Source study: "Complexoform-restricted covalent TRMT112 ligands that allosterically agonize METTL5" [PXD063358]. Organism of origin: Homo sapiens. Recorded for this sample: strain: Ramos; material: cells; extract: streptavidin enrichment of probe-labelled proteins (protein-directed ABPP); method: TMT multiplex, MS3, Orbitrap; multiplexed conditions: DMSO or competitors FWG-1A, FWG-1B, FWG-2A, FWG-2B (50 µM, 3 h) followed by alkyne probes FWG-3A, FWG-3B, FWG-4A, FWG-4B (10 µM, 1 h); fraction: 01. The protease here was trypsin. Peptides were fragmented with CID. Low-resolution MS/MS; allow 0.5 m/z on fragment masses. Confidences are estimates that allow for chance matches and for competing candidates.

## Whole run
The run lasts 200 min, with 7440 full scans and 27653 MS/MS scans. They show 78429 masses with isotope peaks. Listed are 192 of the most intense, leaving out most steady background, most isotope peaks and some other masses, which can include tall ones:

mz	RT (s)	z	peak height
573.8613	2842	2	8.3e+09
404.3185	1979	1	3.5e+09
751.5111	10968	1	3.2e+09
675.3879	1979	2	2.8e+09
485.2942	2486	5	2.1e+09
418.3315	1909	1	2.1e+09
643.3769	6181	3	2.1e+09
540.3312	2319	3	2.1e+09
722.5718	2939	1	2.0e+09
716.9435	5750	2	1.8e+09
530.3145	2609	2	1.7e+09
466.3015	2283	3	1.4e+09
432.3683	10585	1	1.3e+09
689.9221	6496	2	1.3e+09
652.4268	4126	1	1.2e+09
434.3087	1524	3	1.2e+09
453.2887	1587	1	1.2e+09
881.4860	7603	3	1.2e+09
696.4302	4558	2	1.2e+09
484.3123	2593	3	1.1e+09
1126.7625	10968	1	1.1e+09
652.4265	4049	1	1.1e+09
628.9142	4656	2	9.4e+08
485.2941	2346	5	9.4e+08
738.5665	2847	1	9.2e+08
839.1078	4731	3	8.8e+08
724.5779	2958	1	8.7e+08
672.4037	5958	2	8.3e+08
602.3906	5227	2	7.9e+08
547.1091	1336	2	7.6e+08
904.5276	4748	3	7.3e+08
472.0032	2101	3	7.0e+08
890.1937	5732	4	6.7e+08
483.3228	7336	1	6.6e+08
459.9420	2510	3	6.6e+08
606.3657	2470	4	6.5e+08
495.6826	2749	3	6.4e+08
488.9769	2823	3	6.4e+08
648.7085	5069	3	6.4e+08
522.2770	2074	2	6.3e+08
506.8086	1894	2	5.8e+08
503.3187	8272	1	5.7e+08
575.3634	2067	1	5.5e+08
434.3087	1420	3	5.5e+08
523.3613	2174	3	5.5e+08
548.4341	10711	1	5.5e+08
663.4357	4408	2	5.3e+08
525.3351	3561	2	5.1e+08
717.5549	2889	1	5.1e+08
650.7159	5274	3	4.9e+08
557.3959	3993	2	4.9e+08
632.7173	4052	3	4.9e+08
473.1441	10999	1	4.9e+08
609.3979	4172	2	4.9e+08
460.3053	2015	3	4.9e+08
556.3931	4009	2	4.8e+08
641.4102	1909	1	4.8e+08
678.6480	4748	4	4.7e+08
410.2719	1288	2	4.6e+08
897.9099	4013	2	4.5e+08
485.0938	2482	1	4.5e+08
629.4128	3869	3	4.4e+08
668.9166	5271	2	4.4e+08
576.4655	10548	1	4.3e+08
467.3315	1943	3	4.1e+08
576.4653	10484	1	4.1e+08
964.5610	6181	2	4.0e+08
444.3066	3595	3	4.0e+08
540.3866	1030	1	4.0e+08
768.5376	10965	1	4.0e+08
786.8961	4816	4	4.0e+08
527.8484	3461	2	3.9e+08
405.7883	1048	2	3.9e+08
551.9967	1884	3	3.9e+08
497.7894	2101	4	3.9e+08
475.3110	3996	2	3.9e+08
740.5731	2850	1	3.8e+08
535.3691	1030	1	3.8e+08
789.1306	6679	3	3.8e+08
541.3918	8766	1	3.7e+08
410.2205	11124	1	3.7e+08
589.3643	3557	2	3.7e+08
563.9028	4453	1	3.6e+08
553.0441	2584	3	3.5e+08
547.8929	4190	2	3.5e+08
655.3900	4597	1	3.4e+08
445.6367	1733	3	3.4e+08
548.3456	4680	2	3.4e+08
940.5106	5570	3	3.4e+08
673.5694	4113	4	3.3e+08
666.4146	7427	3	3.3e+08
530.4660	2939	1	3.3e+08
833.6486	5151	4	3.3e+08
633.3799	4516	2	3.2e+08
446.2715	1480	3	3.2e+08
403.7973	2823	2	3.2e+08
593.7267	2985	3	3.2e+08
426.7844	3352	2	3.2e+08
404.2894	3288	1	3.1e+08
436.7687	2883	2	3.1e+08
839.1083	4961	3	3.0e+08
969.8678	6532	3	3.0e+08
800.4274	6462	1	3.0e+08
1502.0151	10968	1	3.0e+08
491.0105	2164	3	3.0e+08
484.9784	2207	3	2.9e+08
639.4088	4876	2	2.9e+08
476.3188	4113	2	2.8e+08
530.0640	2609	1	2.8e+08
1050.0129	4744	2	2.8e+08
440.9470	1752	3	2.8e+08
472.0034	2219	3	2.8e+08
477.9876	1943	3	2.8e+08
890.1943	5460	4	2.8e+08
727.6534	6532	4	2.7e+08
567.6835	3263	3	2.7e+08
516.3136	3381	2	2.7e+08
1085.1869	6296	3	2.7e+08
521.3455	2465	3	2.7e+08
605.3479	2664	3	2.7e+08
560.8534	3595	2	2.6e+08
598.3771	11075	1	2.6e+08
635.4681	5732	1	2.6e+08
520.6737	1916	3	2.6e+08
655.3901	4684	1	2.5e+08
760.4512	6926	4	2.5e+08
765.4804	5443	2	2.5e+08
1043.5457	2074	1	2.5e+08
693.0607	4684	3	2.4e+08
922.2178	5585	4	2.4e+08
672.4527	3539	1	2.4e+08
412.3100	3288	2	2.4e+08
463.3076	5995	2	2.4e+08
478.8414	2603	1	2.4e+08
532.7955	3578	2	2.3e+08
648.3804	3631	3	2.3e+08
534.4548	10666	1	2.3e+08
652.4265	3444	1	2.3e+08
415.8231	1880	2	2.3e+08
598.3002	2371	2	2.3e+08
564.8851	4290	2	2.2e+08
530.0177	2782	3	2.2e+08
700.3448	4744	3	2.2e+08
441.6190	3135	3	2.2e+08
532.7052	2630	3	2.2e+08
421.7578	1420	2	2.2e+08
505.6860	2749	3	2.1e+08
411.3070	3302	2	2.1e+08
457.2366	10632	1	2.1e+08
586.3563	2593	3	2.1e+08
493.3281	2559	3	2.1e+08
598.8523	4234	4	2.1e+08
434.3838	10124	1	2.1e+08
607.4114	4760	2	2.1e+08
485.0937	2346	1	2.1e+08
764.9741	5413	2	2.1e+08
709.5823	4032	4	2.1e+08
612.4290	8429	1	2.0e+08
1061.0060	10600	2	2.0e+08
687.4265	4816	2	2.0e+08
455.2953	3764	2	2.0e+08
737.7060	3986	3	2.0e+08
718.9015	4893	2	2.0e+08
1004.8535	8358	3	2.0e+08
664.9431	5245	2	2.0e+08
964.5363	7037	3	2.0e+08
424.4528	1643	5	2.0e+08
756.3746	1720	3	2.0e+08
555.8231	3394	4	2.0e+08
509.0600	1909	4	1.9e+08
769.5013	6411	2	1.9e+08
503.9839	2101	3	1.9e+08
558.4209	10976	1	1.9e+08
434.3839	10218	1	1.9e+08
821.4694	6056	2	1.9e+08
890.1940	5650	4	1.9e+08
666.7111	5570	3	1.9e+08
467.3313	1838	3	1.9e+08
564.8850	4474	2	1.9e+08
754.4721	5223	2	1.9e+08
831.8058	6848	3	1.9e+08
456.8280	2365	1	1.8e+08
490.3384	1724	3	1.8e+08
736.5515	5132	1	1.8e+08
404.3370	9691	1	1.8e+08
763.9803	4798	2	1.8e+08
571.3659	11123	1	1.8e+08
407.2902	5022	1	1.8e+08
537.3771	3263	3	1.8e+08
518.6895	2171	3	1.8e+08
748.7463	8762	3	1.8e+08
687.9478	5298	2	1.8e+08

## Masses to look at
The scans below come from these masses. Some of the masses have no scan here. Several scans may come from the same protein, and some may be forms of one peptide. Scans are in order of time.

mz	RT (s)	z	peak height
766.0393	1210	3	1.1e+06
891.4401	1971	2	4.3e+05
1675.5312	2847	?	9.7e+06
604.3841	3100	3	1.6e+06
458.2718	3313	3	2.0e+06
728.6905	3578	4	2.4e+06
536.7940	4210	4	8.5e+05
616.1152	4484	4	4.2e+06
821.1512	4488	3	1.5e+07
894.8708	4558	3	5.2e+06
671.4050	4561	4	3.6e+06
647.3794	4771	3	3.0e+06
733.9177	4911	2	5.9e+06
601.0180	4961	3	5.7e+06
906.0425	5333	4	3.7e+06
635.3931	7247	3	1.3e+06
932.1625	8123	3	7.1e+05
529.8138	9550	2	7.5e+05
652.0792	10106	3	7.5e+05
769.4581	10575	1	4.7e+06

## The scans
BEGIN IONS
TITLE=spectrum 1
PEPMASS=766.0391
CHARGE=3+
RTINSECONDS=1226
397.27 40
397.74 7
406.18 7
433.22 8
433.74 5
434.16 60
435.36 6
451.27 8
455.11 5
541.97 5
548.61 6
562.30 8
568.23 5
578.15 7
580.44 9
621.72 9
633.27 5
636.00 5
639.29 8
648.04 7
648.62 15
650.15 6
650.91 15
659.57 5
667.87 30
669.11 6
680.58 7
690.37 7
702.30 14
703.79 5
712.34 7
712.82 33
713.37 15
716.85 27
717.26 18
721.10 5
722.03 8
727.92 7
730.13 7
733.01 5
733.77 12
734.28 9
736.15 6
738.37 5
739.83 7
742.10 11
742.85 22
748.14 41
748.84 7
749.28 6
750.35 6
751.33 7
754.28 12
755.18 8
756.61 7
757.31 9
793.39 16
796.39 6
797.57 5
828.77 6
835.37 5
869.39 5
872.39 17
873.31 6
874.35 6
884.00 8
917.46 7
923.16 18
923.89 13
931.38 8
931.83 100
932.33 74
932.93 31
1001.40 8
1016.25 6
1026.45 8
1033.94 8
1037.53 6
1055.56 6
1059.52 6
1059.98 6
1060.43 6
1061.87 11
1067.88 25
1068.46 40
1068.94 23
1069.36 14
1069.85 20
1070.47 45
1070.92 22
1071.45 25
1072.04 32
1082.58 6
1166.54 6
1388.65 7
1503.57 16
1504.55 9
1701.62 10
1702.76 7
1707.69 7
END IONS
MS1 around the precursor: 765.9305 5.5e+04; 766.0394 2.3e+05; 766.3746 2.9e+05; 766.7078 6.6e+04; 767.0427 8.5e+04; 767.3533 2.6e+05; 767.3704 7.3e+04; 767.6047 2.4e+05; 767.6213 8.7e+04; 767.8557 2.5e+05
Fragment ions: 931.83 -> y13^2; 434.16 -> b1; 397.27 -> y4^2; 712.82 -> y9^2; 923.16 -> b13^2 or y13-18^2; 872.39 -> b5; 1503.57 -> b10; 793.39 -> y4; 648.62 -> y8^2; 757.31 -> b4; 580.44 -> y2; 1504.55 -> b10 isotope; 639.29 -> y8-18^2; 433.22 -> y1-18; 562.30 -> y2-18; 451.27 -> y1; 1001.40 -> b6; 1388.65 -> b9; 406.18 -> a1; 873.31 -> b5 isotope; 435.36 -> b1 isotope; 1037.53 -> y6; 1166.54 -> y7
Possible identities:
1. (+304.21)-EPPEDEEEEDGREK(+304.21) (99%)
Source protein: Condensin-2 complex subunit G2 (NCAPG2, Q86XI2)

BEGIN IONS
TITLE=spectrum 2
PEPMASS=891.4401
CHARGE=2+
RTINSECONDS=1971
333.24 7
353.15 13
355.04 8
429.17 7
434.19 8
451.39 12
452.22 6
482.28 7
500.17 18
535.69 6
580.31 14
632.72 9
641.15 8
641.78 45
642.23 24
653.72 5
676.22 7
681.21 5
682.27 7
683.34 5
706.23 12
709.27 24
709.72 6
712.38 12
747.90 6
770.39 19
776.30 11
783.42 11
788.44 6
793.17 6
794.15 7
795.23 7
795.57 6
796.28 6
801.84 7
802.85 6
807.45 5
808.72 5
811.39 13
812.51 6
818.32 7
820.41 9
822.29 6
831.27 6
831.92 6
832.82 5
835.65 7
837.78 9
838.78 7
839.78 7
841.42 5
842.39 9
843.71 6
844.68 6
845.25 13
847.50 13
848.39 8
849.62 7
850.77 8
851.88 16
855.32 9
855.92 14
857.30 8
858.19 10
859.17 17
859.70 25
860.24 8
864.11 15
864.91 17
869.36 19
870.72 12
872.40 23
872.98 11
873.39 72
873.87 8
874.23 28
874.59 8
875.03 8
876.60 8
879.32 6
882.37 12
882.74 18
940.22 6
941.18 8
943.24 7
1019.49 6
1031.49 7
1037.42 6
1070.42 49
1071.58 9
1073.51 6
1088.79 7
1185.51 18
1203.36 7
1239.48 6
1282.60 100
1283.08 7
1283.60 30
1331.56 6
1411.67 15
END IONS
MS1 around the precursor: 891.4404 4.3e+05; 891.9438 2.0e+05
Fragment ions: 1282.60 -> y8; 1070.42 -> y6; 641.78 -> y8^2; 709.27 -> y3; 872.40 -> y4; 770.39 -> y10^2; 500.17 -> b4; 1185.51 -> y7; 1411.67 -> y9; 580.31 -> y2; 353.15 -> b3-18; 712.38 -> b6; 451.39 -> y1; 706.23 -> y9^2; 1071.58 -> y6 isotope; 855.32 -> y4-17; 434.19 -> y1-17; 482.28 -> b4-18; 1073.51 -> b9; 535.69 -> y6^2; 1331.56 -> b11
Possible identities:
1. EIQEPDPTYEEK(+304.21) (99%)
Source protein: SWI/SNF-related matrix-associated actin-dependent regulator of chromatin subfamily A member 5 (SMARCA5, O60264)

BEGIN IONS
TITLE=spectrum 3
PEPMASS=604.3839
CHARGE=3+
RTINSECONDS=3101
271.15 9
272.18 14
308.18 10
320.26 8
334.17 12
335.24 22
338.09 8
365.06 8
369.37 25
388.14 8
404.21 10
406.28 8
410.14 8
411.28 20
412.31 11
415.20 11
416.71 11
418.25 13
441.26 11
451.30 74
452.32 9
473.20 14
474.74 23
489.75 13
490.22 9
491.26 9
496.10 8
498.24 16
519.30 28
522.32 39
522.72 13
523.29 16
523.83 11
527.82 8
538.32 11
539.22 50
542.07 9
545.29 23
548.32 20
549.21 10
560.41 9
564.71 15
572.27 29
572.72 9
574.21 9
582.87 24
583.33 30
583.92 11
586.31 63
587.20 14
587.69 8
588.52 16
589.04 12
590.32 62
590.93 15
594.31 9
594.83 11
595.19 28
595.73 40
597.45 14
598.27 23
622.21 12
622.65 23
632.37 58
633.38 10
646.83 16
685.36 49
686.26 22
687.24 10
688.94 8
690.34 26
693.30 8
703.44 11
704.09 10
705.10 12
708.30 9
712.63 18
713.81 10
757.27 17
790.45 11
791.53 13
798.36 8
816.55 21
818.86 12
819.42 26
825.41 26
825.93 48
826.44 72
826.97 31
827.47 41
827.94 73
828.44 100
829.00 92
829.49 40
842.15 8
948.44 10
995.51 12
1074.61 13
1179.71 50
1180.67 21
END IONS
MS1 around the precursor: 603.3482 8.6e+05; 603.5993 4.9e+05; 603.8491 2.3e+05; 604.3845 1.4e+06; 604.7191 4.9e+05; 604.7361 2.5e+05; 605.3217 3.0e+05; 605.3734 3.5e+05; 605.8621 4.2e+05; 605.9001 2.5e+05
Fragment ions: 451.30 -> y1; 590.32 -> y8^2; 632.37 -> b3 or b9^2; 1179.71 -> y8; 519.30 -> b2; 816.55 -> b5; 1180.67 -> y8 isotope; 548.32 -> y2; 646.83 -> y9^2; 498.24 -> y6^2; 995.51 -> y6; 703.44 -> y10^2; 549.21 -> y2 isotope; 491.26 -> a2; 452.32 -> y1 isotope; 542.07 -> y7^2; 406.28 -> b1
Possible identities:
1. (+304.21)-TLIPSPPPRPK(+304.21) (99%)
Source protein: ADP-ribosylation factor-binding protein GGA3 (GGA3, Q9NZ52)

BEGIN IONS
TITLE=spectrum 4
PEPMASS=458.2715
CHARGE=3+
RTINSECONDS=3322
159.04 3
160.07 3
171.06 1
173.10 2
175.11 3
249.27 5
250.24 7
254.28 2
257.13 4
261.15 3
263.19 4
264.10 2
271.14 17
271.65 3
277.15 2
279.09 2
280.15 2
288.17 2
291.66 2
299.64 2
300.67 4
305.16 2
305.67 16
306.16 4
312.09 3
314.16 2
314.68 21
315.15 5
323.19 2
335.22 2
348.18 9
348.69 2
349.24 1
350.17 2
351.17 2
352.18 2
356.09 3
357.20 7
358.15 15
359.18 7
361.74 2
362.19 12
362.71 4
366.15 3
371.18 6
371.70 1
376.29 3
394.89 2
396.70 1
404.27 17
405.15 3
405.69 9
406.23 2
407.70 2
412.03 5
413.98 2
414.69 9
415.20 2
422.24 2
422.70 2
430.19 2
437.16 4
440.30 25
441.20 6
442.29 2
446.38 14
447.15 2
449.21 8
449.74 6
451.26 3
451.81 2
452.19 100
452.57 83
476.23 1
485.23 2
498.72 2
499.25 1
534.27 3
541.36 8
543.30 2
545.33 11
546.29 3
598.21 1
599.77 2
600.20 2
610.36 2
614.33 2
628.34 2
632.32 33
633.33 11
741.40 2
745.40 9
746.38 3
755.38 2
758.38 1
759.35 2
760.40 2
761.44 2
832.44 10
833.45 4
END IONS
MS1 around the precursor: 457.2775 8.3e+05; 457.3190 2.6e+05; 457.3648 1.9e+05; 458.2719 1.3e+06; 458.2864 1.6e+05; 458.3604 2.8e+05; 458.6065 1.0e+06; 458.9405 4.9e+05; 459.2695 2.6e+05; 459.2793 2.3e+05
Fragment ions: 452.19 -> prec-18^3; 632.32 -> y5; 314.68 -> b3^2; 404.27 -> b1; 271.14 -> y2-17 or b2^2; 362.19 -> b4-18^2; 545.33 -> y4; 633.33 -> y5 isotope; 832.44 -> y7; 405.69 -> b5-18^2; 745.40 -> y6; 414.69 -> b5^2; 541.36 -> b2; 371.18 -> b4^2; 833.45 -> y7 isotope; 405.15 -> b1 isotope; 546.29 -> y4 isotope; 746.38 -> y6 isotope; 159.04 -> immonium W; 175.11 -> y1; 376.29 -> a1; 485.23 -> y8^2; 741.40 -> b4; 543.30 -> b7^2; 628.34 -> b3
Possible identities:
1. (+304.21)-VHSLSWALR (99%)
Source protein: tRNA (34-2'-O)-methyltransferase regulator WDR6 (WDR6, Q9NNW5)

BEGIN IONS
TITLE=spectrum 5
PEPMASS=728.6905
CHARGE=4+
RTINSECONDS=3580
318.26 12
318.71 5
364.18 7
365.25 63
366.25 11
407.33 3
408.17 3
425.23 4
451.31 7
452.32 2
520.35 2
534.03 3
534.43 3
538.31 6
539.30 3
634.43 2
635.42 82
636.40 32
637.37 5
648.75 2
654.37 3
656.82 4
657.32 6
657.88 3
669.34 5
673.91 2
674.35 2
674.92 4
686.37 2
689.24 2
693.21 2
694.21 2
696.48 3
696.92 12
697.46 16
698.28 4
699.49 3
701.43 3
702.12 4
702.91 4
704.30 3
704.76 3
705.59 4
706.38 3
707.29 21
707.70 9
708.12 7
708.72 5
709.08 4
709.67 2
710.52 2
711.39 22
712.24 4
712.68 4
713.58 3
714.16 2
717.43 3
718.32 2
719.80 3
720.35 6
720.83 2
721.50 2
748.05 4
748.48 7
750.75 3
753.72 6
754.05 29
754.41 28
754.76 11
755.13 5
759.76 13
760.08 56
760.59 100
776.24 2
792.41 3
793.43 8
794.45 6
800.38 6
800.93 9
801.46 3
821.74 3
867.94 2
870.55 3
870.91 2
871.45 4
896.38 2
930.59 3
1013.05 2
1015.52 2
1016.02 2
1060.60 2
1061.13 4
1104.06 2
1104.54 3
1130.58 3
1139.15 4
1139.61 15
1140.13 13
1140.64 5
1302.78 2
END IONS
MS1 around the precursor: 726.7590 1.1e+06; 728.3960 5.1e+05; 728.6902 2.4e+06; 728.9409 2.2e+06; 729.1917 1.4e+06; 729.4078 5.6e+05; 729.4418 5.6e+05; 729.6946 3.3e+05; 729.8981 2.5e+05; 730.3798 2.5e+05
Fragment ions: 635.42 -> y3; 760.08 -> b16^3; 636.40 -> y3 isotope; 707.29 -> b14^3; 697.46 -> b3; 318.26 -> y3^2; 800.93 -> b9^2; 793.43 -> y5; 451.31 -> y1; 538.31 -> y2; 1139.15 -> b16^2; 698.28 -> b3 isotope; 534.43 -> b2; 539.30 -> y2 isotope; 520.35 -> y2-18; 452.32 -> y1 isotope
Possible identities:
1. TK(+304.21)YPTQSGK(+304.21)PPLLVSAPSK(+304.21) (99%)
Source protein: ATP-dependent RNA helicase DDX24 (DDX24, Q9GZR7)

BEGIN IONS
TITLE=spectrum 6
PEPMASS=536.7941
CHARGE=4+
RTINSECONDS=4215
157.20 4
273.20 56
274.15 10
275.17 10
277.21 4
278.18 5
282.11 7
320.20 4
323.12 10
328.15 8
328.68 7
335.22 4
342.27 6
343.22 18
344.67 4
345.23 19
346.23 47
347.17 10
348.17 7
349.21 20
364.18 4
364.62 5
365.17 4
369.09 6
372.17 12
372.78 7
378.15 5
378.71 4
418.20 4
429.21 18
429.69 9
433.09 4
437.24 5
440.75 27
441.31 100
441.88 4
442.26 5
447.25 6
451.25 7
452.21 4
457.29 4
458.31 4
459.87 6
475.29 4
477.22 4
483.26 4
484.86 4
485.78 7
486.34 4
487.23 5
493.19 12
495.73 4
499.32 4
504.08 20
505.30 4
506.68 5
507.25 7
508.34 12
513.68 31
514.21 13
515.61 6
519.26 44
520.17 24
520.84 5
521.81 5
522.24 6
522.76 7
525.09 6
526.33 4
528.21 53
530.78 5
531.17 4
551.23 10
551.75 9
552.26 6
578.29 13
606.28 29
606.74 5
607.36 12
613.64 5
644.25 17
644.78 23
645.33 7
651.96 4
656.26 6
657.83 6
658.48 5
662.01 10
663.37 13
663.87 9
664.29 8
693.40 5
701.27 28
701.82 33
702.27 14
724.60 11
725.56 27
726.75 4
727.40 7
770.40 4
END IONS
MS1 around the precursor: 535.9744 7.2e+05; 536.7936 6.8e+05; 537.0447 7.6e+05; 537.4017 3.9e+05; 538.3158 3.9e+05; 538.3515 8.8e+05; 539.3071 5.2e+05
Fragment ions: 701.82 -> y8^2; 606.28 -> b3; 644.78 -> y7^2; 429.21 -> b5^2; 578.29 -> a3; 493.19 -> b2; 372.17 -> b4^2; 551.23 -> y6^2
Possible identities:
1. (+304.21)-STLHNWMSEFK(+304.21)R (99%)
Source protein: SWI/SNF-related matrix-associated actin-dependent regulator of chromatin subfamily A member 5 (SMARCA5, O60264)

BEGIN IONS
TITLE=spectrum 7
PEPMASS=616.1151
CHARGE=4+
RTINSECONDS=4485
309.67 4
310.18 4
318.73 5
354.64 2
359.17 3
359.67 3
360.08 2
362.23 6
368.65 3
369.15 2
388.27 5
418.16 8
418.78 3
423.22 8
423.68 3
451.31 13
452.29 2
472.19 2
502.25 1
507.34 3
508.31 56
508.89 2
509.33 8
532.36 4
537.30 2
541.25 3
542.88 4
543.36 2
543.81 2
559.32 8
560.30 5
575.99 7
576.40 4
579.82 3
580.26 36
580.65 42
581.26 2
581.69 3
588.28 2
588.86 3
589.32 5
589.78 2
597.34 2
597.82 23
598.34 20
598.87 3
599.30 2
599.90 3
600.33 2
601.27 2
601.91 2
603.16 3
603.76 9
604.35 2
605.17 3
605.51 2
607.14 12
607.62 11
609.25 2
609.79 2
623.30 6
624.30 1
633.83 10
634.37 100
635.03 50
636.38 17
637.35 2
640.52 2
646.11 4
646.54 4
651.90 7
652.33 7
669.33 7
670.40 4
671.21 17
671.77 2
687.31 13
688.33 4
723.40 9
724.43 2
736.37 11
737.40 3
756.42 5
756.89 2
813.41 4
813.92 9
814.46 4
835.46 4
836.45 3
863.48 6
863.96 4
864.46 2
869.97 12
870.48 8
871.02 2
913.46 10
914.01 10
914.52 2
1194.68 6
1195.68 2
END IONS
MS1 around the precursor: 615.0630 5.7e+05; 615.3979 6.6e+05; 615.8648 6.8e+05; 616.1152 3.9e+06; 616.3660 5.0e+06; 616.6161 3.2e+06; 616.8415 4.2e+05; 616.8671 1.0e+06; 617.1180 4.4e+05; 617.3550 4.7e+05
Fragment ions: 634.37 -> b6^2; 508.31 -> y2; 597.82 -> y8^2; 636.38 -> y3; 451.31 -> y1; 869.97 -> b10^2; 736.37 -> b4; 913.46 -> b11^2; 723.40 -> y4; 813.92 -> y9^2 or b9^2; 863.48 -> y10^2; 1194.68 -> y8; 362.23 -> b1; 623.30 -> b3; 756.42 -> b8^2; 835.46 -> b5; 737.40 -> b4 isotope; 724.43 -> y4 isotope; 637.35 -> y3 isotope; 1195.68 -> y8 isotope; 452.29 -> y1 isotope; 624.30 -> b3 isotope
Possible identities:
1. (+304.21)-GC(+57.02)TIVK(+304.21)PFNLSQGK(+304.21) (99%)
Source protein: Targeting protein for Xklp2 (TPX2, Q9ULW0)

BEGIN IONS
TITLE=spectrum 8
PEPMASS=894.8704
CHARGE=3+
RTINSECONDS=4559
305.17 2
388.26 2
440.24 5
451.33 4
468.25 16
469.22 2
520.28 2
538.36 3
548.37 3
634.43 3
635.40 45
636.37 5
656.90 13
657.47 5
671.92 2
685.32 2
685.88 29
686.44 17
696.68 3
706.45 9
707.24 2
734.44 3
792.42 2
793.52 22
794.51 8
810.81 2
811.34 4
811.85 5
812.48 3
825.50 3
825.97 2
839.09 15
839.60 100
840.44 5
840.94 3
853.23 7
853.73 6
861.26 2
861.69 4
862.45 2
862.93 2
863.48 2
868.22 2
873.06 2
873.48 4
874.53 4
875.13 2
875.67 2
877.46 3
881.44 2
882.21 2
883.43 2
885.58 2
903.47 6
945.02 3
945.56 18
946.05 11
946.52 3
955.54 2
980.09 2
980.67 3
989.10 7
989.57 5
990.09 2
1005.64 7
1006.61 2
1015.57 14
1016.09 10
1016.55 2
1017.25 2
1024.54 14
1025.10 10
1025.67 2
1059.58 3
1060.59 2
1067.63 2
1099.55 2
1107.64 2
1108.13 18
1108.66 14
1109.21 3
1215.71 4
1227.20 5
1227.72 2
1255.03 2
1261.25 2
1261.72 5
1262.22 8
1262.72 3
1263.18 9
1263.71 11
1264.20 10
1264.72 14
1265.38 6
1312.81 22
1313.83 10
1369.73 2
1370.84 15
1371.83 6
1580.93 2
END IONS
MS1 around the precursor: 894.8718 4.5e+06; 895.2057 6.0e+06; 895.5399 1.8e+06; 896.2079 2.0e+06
Compared with scan 5, this peptide measures about 229.14 Da lighter. Shared peaks include scan 5's y1, y2, y3 and y5. Shifted by that mass, divided by the ion's charge: that scan's b3 to 468.25 (b1 here), b9^2 to 685.88 (b7^2 here), b16^2 to 1024.54 (b14^2 here).
Fragment ions: 839.60 -> b10^2; 635.40 -> y3; 685.88 -> b7^2; 1312.81 -> y10; 793.52 -> y5; 468.25 -> b1; 1370.84 -> b7; 1108.66 -> y16^2; 1015.57 -> b14-18^2; 1024.54 -> b14^2; 656.90 -> y10^2; 946.05 -> b12^2; 1313.83 -> y10 isotope; 706.45 -> y4; 989.10 -> b13^2; 1005.64 -> y7; 1371.83 -> b7 isotope; 636.37 -> y3 isotope; 440.24 -> a1; 1215.71 -> y9; 874.53 -> y6-18; 451.33 -> y1; 538.36 -> y2; 734.44 -> b8^2; 1059.58 -> y15^2; 980.09 -> b13-18^2; 1006.61 -> y7 isotope; 863.48 -> b5-18; 469.22 -> b1 isotope; 873.06 -> y11^2; 881.44 -> b5
Possible identities:
1. (+304.21)-YPTQSGK(+304.21)PPLLVSAPSK(+304.21) (99%)
Source protein: ATP-dependent RNA helicase DDX24 (DDX24, Q9GZR7)

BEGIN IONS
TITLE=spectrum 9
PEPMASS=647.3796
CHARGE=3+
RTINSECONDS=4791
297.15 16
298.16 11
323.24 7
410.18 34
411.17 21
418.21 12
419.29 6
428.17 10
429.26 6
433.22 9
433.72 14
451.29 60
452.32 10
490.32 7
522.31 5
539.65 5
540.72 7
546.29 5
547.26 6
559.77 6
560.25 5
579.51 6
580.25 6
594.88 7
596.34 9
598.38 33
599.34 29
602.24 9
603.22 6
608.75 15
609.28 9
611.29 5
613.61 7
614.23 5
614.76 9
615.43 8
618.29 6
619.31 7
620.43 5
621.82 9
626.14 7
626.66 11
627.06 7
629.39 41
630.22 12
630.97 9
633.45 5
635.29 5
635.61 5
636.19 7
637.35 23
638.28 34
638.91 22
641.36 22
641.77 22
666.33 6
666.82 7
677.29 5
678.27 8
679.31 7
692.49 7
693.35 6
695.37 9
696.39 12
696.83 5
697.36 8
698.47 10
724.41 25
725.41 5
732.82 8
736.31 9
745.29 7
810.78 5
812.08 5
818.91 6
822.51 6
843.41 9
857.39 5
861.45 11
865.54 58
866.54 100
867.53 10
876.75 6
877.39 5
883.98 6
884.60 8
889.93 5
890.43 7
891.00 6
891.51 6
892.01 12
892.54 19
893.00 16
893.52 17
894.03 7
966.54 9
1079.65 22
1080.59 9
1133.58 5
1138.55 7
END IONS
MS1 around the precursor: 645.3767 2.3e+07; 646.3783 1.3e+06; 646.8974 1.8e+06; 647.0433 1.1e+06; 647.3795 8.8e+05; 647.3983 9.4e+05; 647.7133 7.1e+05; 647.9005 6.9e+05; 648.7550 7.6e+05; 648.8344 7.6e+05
Fragment ions: 451.29 -> y1; 724.41 -> y3; 637.35 -> y2; 1079.65 -> b7; 641.36 -> prec-18^3; 892.54 -> b5-17; 608.75 -> b8^2; 861.45 -> y4; 452.32 -> y1 isotope; 433.22 -> b1; 966.54 -> b6; 1080.59 -> b7 isotope; 559.77 -> y7^2; 822.51 -> b4; 546.29 -> b2; 725.41 -> y3 isotope
Possible identities:
1. (+304.21)-QIYLSGLHSWK(+304.21) (99%)
Source protein: Carnitine O-palmitoyltransferase 1, liver isoform (CPT1A, P50416)

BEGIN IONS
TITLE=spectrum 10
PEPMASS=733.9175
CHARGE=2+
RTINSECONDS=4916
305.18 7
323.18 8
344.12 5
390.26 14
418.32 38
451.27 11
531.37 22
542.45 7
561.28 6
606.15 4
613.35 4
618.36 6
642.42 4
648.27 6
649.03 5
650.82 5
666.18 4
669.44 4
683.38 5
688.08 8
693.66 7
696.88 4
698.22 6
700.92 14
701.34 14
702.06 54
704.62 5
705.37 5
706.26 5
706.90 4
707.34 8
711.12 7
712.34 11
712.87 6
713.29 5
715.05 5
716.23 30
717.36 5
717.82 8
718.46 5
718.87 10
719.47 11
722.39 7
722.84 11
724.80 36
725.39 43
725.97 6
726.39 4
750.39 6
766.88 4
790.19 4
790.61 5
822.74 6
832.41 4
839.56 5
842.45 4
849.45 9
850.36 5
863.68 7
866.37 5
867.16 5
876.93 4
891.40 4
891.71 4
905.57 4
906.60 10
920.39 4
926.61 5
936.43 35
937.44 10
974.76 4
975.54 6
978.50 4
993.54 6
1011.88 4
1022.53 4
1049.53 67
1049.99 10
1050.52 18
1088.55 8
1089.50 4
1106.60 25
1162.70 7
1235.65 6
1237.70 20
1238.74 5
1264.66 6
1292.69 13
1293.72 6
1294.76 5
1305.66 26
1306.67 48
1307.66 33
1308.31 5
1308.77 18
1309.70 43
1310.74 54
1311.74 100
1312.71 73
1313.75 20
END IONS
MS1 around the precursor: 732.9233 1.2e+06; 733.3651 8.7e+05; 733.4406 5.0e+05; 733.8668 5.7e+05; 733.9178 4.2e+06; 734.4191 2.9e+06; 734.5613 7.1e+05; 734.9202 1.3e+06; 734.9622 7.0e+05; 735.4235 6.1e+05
Fragment ions: 1049.53 -> y9; 725.39 -> prec-18^2; 418.32 -> b1; 936.43 -> y8; 1106.60 -> b8; 531.37 -> b2; 390.26 -> a1; 1292.69 -> b9; 937.44 -> y8 isotope; 906.60 -> b6; 849.45 -> y7; 1088.55 -> b8-18; 993.54 -> b7; 1293.72 -> b9 isotope; 648.27 -> y5; 1264.66 -> a9; 618.36 -> b3; 561.28 -> y4; 975.54 -> b7-18; 344.12 -> y2-17; 850.36 -> y7 isotope; 832.41 -> y7-17
Possible identities:
1. (+304.21)-LLSNSSSLWR (99%)
Source protein: Threonine--tRNA ligase, mitochondrial (TARS2, Q9BW92)

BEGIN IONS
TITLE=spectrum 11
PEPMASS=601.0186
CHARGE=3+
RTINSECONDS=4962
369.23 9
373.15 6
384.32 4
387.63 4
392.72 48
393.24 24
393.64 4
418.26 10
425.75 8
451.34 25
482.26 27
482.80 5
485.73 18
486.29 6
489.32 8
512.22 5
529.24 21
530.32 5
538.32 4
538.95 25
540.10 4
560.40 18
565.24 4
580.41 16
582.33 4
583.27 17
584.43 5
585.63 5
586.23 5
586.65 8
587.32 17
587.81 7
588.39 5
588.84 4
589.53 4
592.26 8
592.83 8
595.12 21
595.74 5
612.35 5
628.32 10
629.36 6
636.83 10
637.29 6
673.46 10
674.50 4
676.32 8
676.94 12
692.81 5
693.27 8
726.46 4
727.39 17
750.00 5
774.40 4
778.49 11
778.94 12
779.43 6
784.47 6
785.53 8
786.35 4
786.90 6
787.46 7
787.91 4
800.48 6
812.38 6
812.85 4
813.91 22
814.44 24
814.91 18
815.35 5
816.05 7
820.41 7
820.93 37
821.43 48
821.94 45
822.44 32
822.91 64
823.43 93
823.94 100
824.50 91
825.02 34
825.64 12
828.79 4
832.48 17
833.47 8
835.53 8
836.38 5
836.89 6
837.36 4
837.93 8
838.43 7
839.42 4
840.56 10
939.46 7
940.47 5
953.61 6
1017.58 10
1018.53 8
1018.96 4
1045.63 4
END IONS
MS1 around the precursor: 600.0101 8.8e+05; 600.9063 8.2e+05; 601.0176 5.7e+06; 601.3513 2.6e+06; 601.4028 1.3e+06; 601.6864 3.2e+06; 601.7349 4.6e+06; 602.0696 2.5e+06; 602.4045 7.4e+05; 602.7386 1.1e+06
Fragment ions: 392.72 -> y6^2; 814.44 -> b13^2; 529.24 -> y4; 595.12 -> prec-18^3; 560.40 -> b3; 587.32 -> b9^2; 778.94 -> b12^2; 628.32 -> y5; 1017.58 -> b8; 418.26 -> b1; 673.46 -> b4; 636.83 -> b10^2; 489.32 -> b2; 1018.53 -> b8 isotope; 784.47 -> y6; 530.32 -> y4 isotope; 674.50 -> b4 isotope
Possible identities:
1. (+304.21)-LAALTAGDRVPWAR (90%)
Source protein: Carnitine O-palmitoyltransferase 1, liver isoform (CPT1A, P50416)

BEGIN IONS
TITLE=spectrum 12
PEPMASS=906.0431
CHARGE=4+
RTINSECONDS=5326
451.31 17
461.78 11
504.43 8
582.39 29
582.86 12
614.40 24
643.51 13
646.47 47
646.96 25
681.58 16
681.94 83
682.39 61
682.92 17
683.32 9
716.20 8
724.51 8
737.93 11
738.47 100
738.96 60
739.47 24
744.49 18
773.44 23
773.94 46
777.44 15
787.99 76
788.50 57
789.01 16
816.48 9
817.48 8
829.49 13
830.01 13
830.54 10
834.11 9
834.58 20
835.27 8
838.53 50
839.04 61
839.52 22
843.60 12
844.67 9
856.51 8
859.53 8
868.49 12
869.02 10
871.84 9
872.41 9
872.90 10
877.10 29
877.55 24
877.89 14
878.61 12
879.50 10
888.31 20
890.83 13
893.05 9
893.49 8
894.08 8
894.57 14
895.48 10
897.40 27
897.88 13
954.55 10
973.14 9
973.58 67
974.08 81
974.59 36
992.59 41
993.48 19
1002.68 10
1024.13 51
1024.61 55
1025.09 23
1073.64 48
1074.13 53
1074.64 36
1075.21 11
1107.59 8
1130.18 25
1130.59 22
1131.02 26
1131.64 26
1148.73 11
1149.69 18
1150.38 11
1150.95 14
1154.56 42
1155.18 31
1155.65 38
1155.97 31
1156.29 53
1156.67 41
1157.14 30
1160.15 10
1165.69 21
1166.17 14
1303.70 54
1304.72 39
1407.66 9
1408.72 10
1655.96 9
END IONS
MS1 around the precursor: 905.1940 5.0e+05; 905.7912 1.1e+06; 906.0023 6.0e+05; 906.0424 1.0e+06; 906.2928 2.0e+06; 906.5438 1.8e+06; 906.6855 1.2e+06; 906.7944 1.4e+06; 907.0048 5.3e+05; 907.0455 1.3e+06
Fragment ions: 738.47 -> b8^2; 681.94 -> b7^2; 787.99 -> b9^2; 973.58 -> y11^2; 1303.70 -> y8; 1024.13 -> y12^2; 838.53 -> b10^2; 1073.64 -> y13^2; 646.47 -> b6^2; 992.59 -> y5; 1304.72 -> y8 isotope; 582.39 -> b5^2; 1130.18 -> y14^2; 614.40 -> y2; 1165.69 -> y15^2; 993.48 -> y5 isotope; 451.31 -> y1; 777.44 -> y3; 894.57 -> a3; 1150.95 -> b13-18^2; 868.49 -> y9^2; 461.78 -> b3^2; 1160.15 -> b13^2; 1407.66 -> y19^2; 1107.59 -> y6; 716.20 -> y13^3; 859.53 -> y9-18^2
Possible identities:
1. (+304.21)-K(+304.21)ANLQQAIVTPLK(+304.21)PVDNTYYK(+304.21) (99%)
Source protein: Targeting protein for Xklp2 (TPX2, Q9ULW0)

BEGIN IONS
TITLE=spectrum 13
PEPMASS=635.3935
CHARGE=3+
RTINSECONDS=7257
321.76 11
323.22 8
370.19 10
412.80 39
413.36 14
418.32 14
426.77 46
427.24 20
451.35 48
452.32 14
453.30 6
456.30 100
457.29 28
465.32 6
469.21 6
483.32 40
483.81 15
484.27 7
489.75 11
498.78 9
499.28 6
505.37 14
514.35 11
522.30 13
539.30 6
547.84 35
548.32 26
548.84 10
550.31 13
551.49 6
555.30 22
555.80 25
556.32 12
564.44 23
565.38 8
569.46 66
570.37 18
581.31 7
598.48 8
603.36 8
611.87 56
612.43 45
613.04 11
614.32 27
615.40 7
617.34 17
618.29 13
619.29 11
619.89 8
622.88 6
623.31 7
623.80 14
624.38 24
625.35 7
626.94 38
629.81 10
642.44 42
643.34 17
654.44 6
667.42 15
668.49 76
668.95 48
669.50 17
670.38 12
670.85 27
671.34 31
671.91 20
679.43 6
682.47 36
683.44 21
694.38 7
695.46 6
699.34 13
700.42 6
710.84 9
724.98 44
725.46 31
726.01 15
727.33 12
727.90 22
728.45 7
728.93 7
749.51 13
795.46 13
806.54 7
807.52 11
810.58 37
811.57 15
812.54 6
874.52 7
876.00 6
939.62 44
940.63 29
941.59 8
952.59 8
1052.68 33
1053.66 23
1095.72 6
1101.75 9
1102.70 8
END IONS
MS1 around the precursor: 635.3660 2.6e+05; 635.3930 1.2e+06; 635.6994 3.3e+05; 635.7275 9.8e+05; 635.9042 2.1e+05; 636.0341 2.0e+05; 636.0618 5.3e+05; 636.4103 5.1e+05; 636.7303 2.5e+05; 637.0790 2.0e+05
Fragment ions: 456.30 -> y4; 668.49 -> b9^2; 569.46 -> y5; 611.87 -> b8^2; 426.77 -> b5^2; 724.98 -> b10^2; 939.62 -> y8; 642.44 -> b3; 483.32 -> b6^2; 810.58 -> y7; 682.47 -> y6; 547.84 -> b7^2; 1052.68 -> y9; 940.63 -> y8 isotope; 457.29 -> y4 isotope; 624.38 -> b3-18; 1053.66 -> y9 isotope; 570.37 -> y5 isotope; 643.34 -> b3 isotope; 811.57 -> y7 isotope; 505.37 -> b2; 418.32 -> b1; 321.76 -> b3^2; 625.35 -> b3-18 isotope
Possible identities:
1. (+304.21)-LSHPLLEQLLPALR (99%)
Source protein: Condensin-2 complex subunit G2 (NCAPG2, Q86XI2)

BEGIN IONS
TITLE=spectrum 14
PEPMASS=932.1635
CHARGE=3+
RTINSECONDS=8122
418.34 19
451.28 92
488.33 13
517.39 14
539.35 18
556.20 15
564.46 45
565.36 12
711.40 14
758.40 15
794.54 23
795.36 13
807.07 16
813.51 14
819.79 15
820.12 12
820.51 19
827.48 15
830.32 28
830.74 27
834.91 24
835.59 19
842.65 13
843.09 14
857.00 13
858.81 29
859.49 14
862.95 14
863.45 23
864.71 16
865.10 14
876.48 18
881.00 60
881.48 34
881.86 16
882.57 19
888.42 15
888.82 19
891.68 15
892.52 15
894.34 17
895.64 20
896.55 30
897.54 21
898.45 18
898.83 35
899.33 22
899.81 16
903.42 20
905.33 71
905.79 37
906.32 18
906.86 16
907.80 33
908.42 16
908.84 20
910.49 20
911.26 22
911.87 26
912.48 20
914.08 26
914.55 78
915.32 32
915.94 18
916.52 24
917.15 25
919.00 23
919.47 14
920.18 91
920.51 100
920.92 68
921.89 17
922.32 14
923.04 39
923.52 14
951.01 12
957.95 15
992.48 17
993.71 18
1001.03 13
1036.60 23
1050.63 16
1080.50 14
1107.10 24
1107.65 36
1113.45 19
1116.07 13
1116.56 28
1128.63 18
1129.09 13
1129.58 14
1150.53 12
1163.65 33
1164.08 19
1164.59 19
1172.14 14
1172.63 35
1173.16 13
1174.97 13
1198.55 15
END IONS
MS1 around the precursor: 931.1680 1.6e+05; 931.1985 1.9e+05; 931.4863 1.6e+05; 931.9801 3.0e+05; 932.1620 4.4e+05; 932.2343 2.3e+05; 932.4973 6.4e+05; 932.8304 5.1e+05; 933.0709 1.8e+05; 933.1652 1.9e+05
Fragment ions: none
Possible identities: unassigned

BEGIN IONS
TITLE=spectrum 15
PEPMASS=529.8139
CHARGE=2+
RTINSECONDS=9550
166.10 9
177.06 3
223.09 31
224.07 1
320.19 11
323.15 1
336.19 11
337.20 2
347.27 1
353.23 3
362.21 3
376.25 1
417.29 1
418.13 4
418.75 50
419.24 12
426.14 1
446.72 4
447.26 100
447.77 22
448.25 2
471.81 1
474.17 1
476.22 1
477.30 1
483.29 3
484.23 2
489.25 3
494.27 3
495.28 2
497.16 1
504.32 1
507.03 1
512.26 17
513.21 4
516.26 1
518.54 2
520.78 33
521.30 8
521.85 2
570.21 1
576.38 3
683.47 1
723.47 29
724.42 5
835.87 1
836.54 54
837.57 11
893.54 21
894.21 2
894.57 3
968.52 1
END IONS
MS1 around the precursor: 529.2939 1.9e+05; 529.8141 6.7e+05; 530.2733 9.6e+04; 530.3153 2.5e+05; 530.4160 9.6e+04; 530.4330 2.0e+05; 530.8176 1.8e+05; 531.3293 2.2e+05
Fragment ions: 836.54 -> b5; 520.78 -> prec-18^2; 223.09 -> y2; 723.47 -> b4; 893.54 -> b6; 336.19 -> y3; 837.57 -> b5 isotope; 166.10 -> y1; 724.42 -> b4 isotope; 489.25 -> b2; 576.38 -> b3; 483.29 -> y4
Possible identities:
1. (+304.21)-ALSFLGF (99%)
Source protein: ATP-dependent RNA helicase DDX24 (DDX24, Q9GZR7)

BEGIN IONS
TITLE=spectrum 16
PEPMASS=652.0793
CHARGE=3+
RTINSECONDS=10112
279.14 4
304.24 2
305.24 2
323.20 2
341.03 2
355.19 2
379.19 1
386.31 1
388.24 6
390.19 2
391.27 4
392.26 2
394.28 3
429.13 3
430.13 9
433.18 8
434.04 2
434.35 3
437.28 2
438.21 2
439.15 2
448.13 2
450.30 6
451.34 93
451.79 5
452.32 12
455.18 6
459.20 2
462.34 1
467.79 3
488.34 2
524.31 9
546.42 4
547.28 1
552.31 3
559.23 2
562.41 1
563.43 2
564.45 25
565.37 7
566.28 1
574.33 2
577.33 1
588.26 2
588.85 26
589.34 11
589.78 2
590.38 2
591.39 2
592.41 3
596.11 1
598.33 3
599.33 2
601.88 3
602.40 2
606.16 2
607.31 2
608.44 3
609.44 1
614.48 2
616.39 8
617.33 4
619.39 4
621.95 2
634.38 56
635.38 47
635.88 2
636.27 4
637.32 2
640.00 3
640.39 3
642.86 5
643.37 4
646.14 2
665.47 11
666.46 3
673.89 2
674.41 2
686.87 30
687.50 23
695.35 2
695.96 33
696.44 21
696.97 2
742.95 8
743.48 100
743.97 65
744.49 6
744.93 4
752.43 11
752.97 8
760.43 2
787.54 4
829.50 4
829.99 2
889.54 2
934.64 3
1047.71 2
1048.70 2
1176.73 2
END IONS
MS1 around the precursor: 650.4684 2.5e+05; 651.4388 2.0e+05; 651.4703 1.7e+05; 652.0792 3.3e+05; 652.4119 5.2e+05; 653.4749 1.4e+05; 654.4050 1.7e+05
Fragment ions: 743.48 -> b10-18^2; 451.34 -> y1; 695.96 -> b9^2; 686.87 -> b9-18^2; 588.85 -> b7^2; 564.45 -> y2; 752.43 -> b10^2; 665.47 -> y3; 524.31 -> b6^2; 565.37 -> y2 isotope; 787.54 -> b4; 934.64 -> b5; 666.46 -> y3 isotope; 674.41 -> b3
Possible identities:
1. (+304.21)-LQQIFIELTLK(+304.21) (50%)
2. (+304.21)-LQQLFIELTLK(+304.21) (50%)
Source protein: Unconventional myosin-If (MYO1F, O00160) (or a close relative)

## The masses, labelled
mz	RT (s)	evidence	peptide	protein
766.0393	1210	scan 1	(+304.21)-EPPEDEEEEDGREK(+304.21)	NCAPG2
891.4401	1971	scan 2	EIQEPDPTYEEK(+304.21)	SMARCA5
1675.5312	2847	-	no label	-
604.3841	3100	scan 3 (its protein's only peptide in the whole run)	(+304.21)-TLIPSPPPRPK(+304.21)	GGA3 (rests on one peptide)
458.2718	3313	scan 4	(+304.21)-VHSLSWALR	WDR6
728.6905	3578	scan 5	TK(+304.21)YPTQSGK(+304.21)PPLLVSAPSK(+304.21)	DDX24
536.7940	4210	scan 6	(+304.21)-STLHNWMSEFK(+304.21)R	SMARCA5
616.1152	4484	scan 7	(+304.21)-GC(+57.02)TIVK(+304.21)PFNLSQGK(+304.21)	TPX2
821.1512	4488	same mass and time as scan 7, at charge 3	(+304.21)-GC(+57.02)TIVK(+304.21)PFNLSQGK(+304.21)	TPX2
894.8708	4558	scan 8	(+304.21)-YPTQSGK(+304.21)PPLLVSAPSK(+304.21)	DDX24
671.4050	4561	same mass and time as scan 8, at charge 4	(+304.21)-YPTQSGK(+304.21)PPLLVSAPSK(+304.21)	DDX24
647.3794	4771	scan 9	(+304.21)-QIYLSGLHSWK(+304.21)	CPT1A
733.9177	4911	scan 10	(+304.21)-LLSNSSSLWR	TARS2
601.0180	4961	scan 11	(+304.21)-LAALTAGDRVPWAR	CPT1A
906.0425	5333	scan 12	(+304.21)-K(+304.21)ANLQQAIVTPLK(+304.21)PVDNTYYK(+304.21)	TPX2
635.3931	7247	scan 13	(+304.21)-LSHPLLEQLLPALR	NCAPG2
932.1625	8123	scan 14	no label	-
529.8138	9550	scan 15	(+304.21)-ALSFLGF	DDX24
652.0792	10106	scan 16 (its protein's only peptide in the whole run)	(+304.21)-LQQIFIELTLK(+304.21) (I or L uncertain)	MYO1F (or a close relative) (rests on one peptide)
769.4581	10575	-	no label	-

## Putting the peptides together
- Scans 1 and 13: 2 peptides of Condensin-2 complex subunit G2 (NCAPG2, Q86XI2). These scans cover residues 452-465 and 588-601 of its 1143 residues.
- Scans 2 and 6: 2 peptides of SWI/SNF-related matrix-associated actin-dependent regulator of chromatin subfamily A member 5 (SMARCA5, O60264). These scans cover residues 72-83 and 239-250 of its 1052 residues.
- Scans 5, 8 and 15: 3 peptides of ATP-dependent RNA helicase DDX24 (DDX24, Q9GZR7). These scans cover residues 206-212 and 807-825 of its 859 residues.
- Scans 7 and 12: 2 peptides of Targeting protein for Xklp2 (TPX2, Q9ULW0). These scans cover residues 63-83 and 300-313 of its 747 residues.
- Scans 9 and 11: 2 peptides of Carnitine O-palmitoyltransferase 1, liver isoform (CPT1A, P50416). These scans cover residues 30-40 and 380-393 of its 773 residues.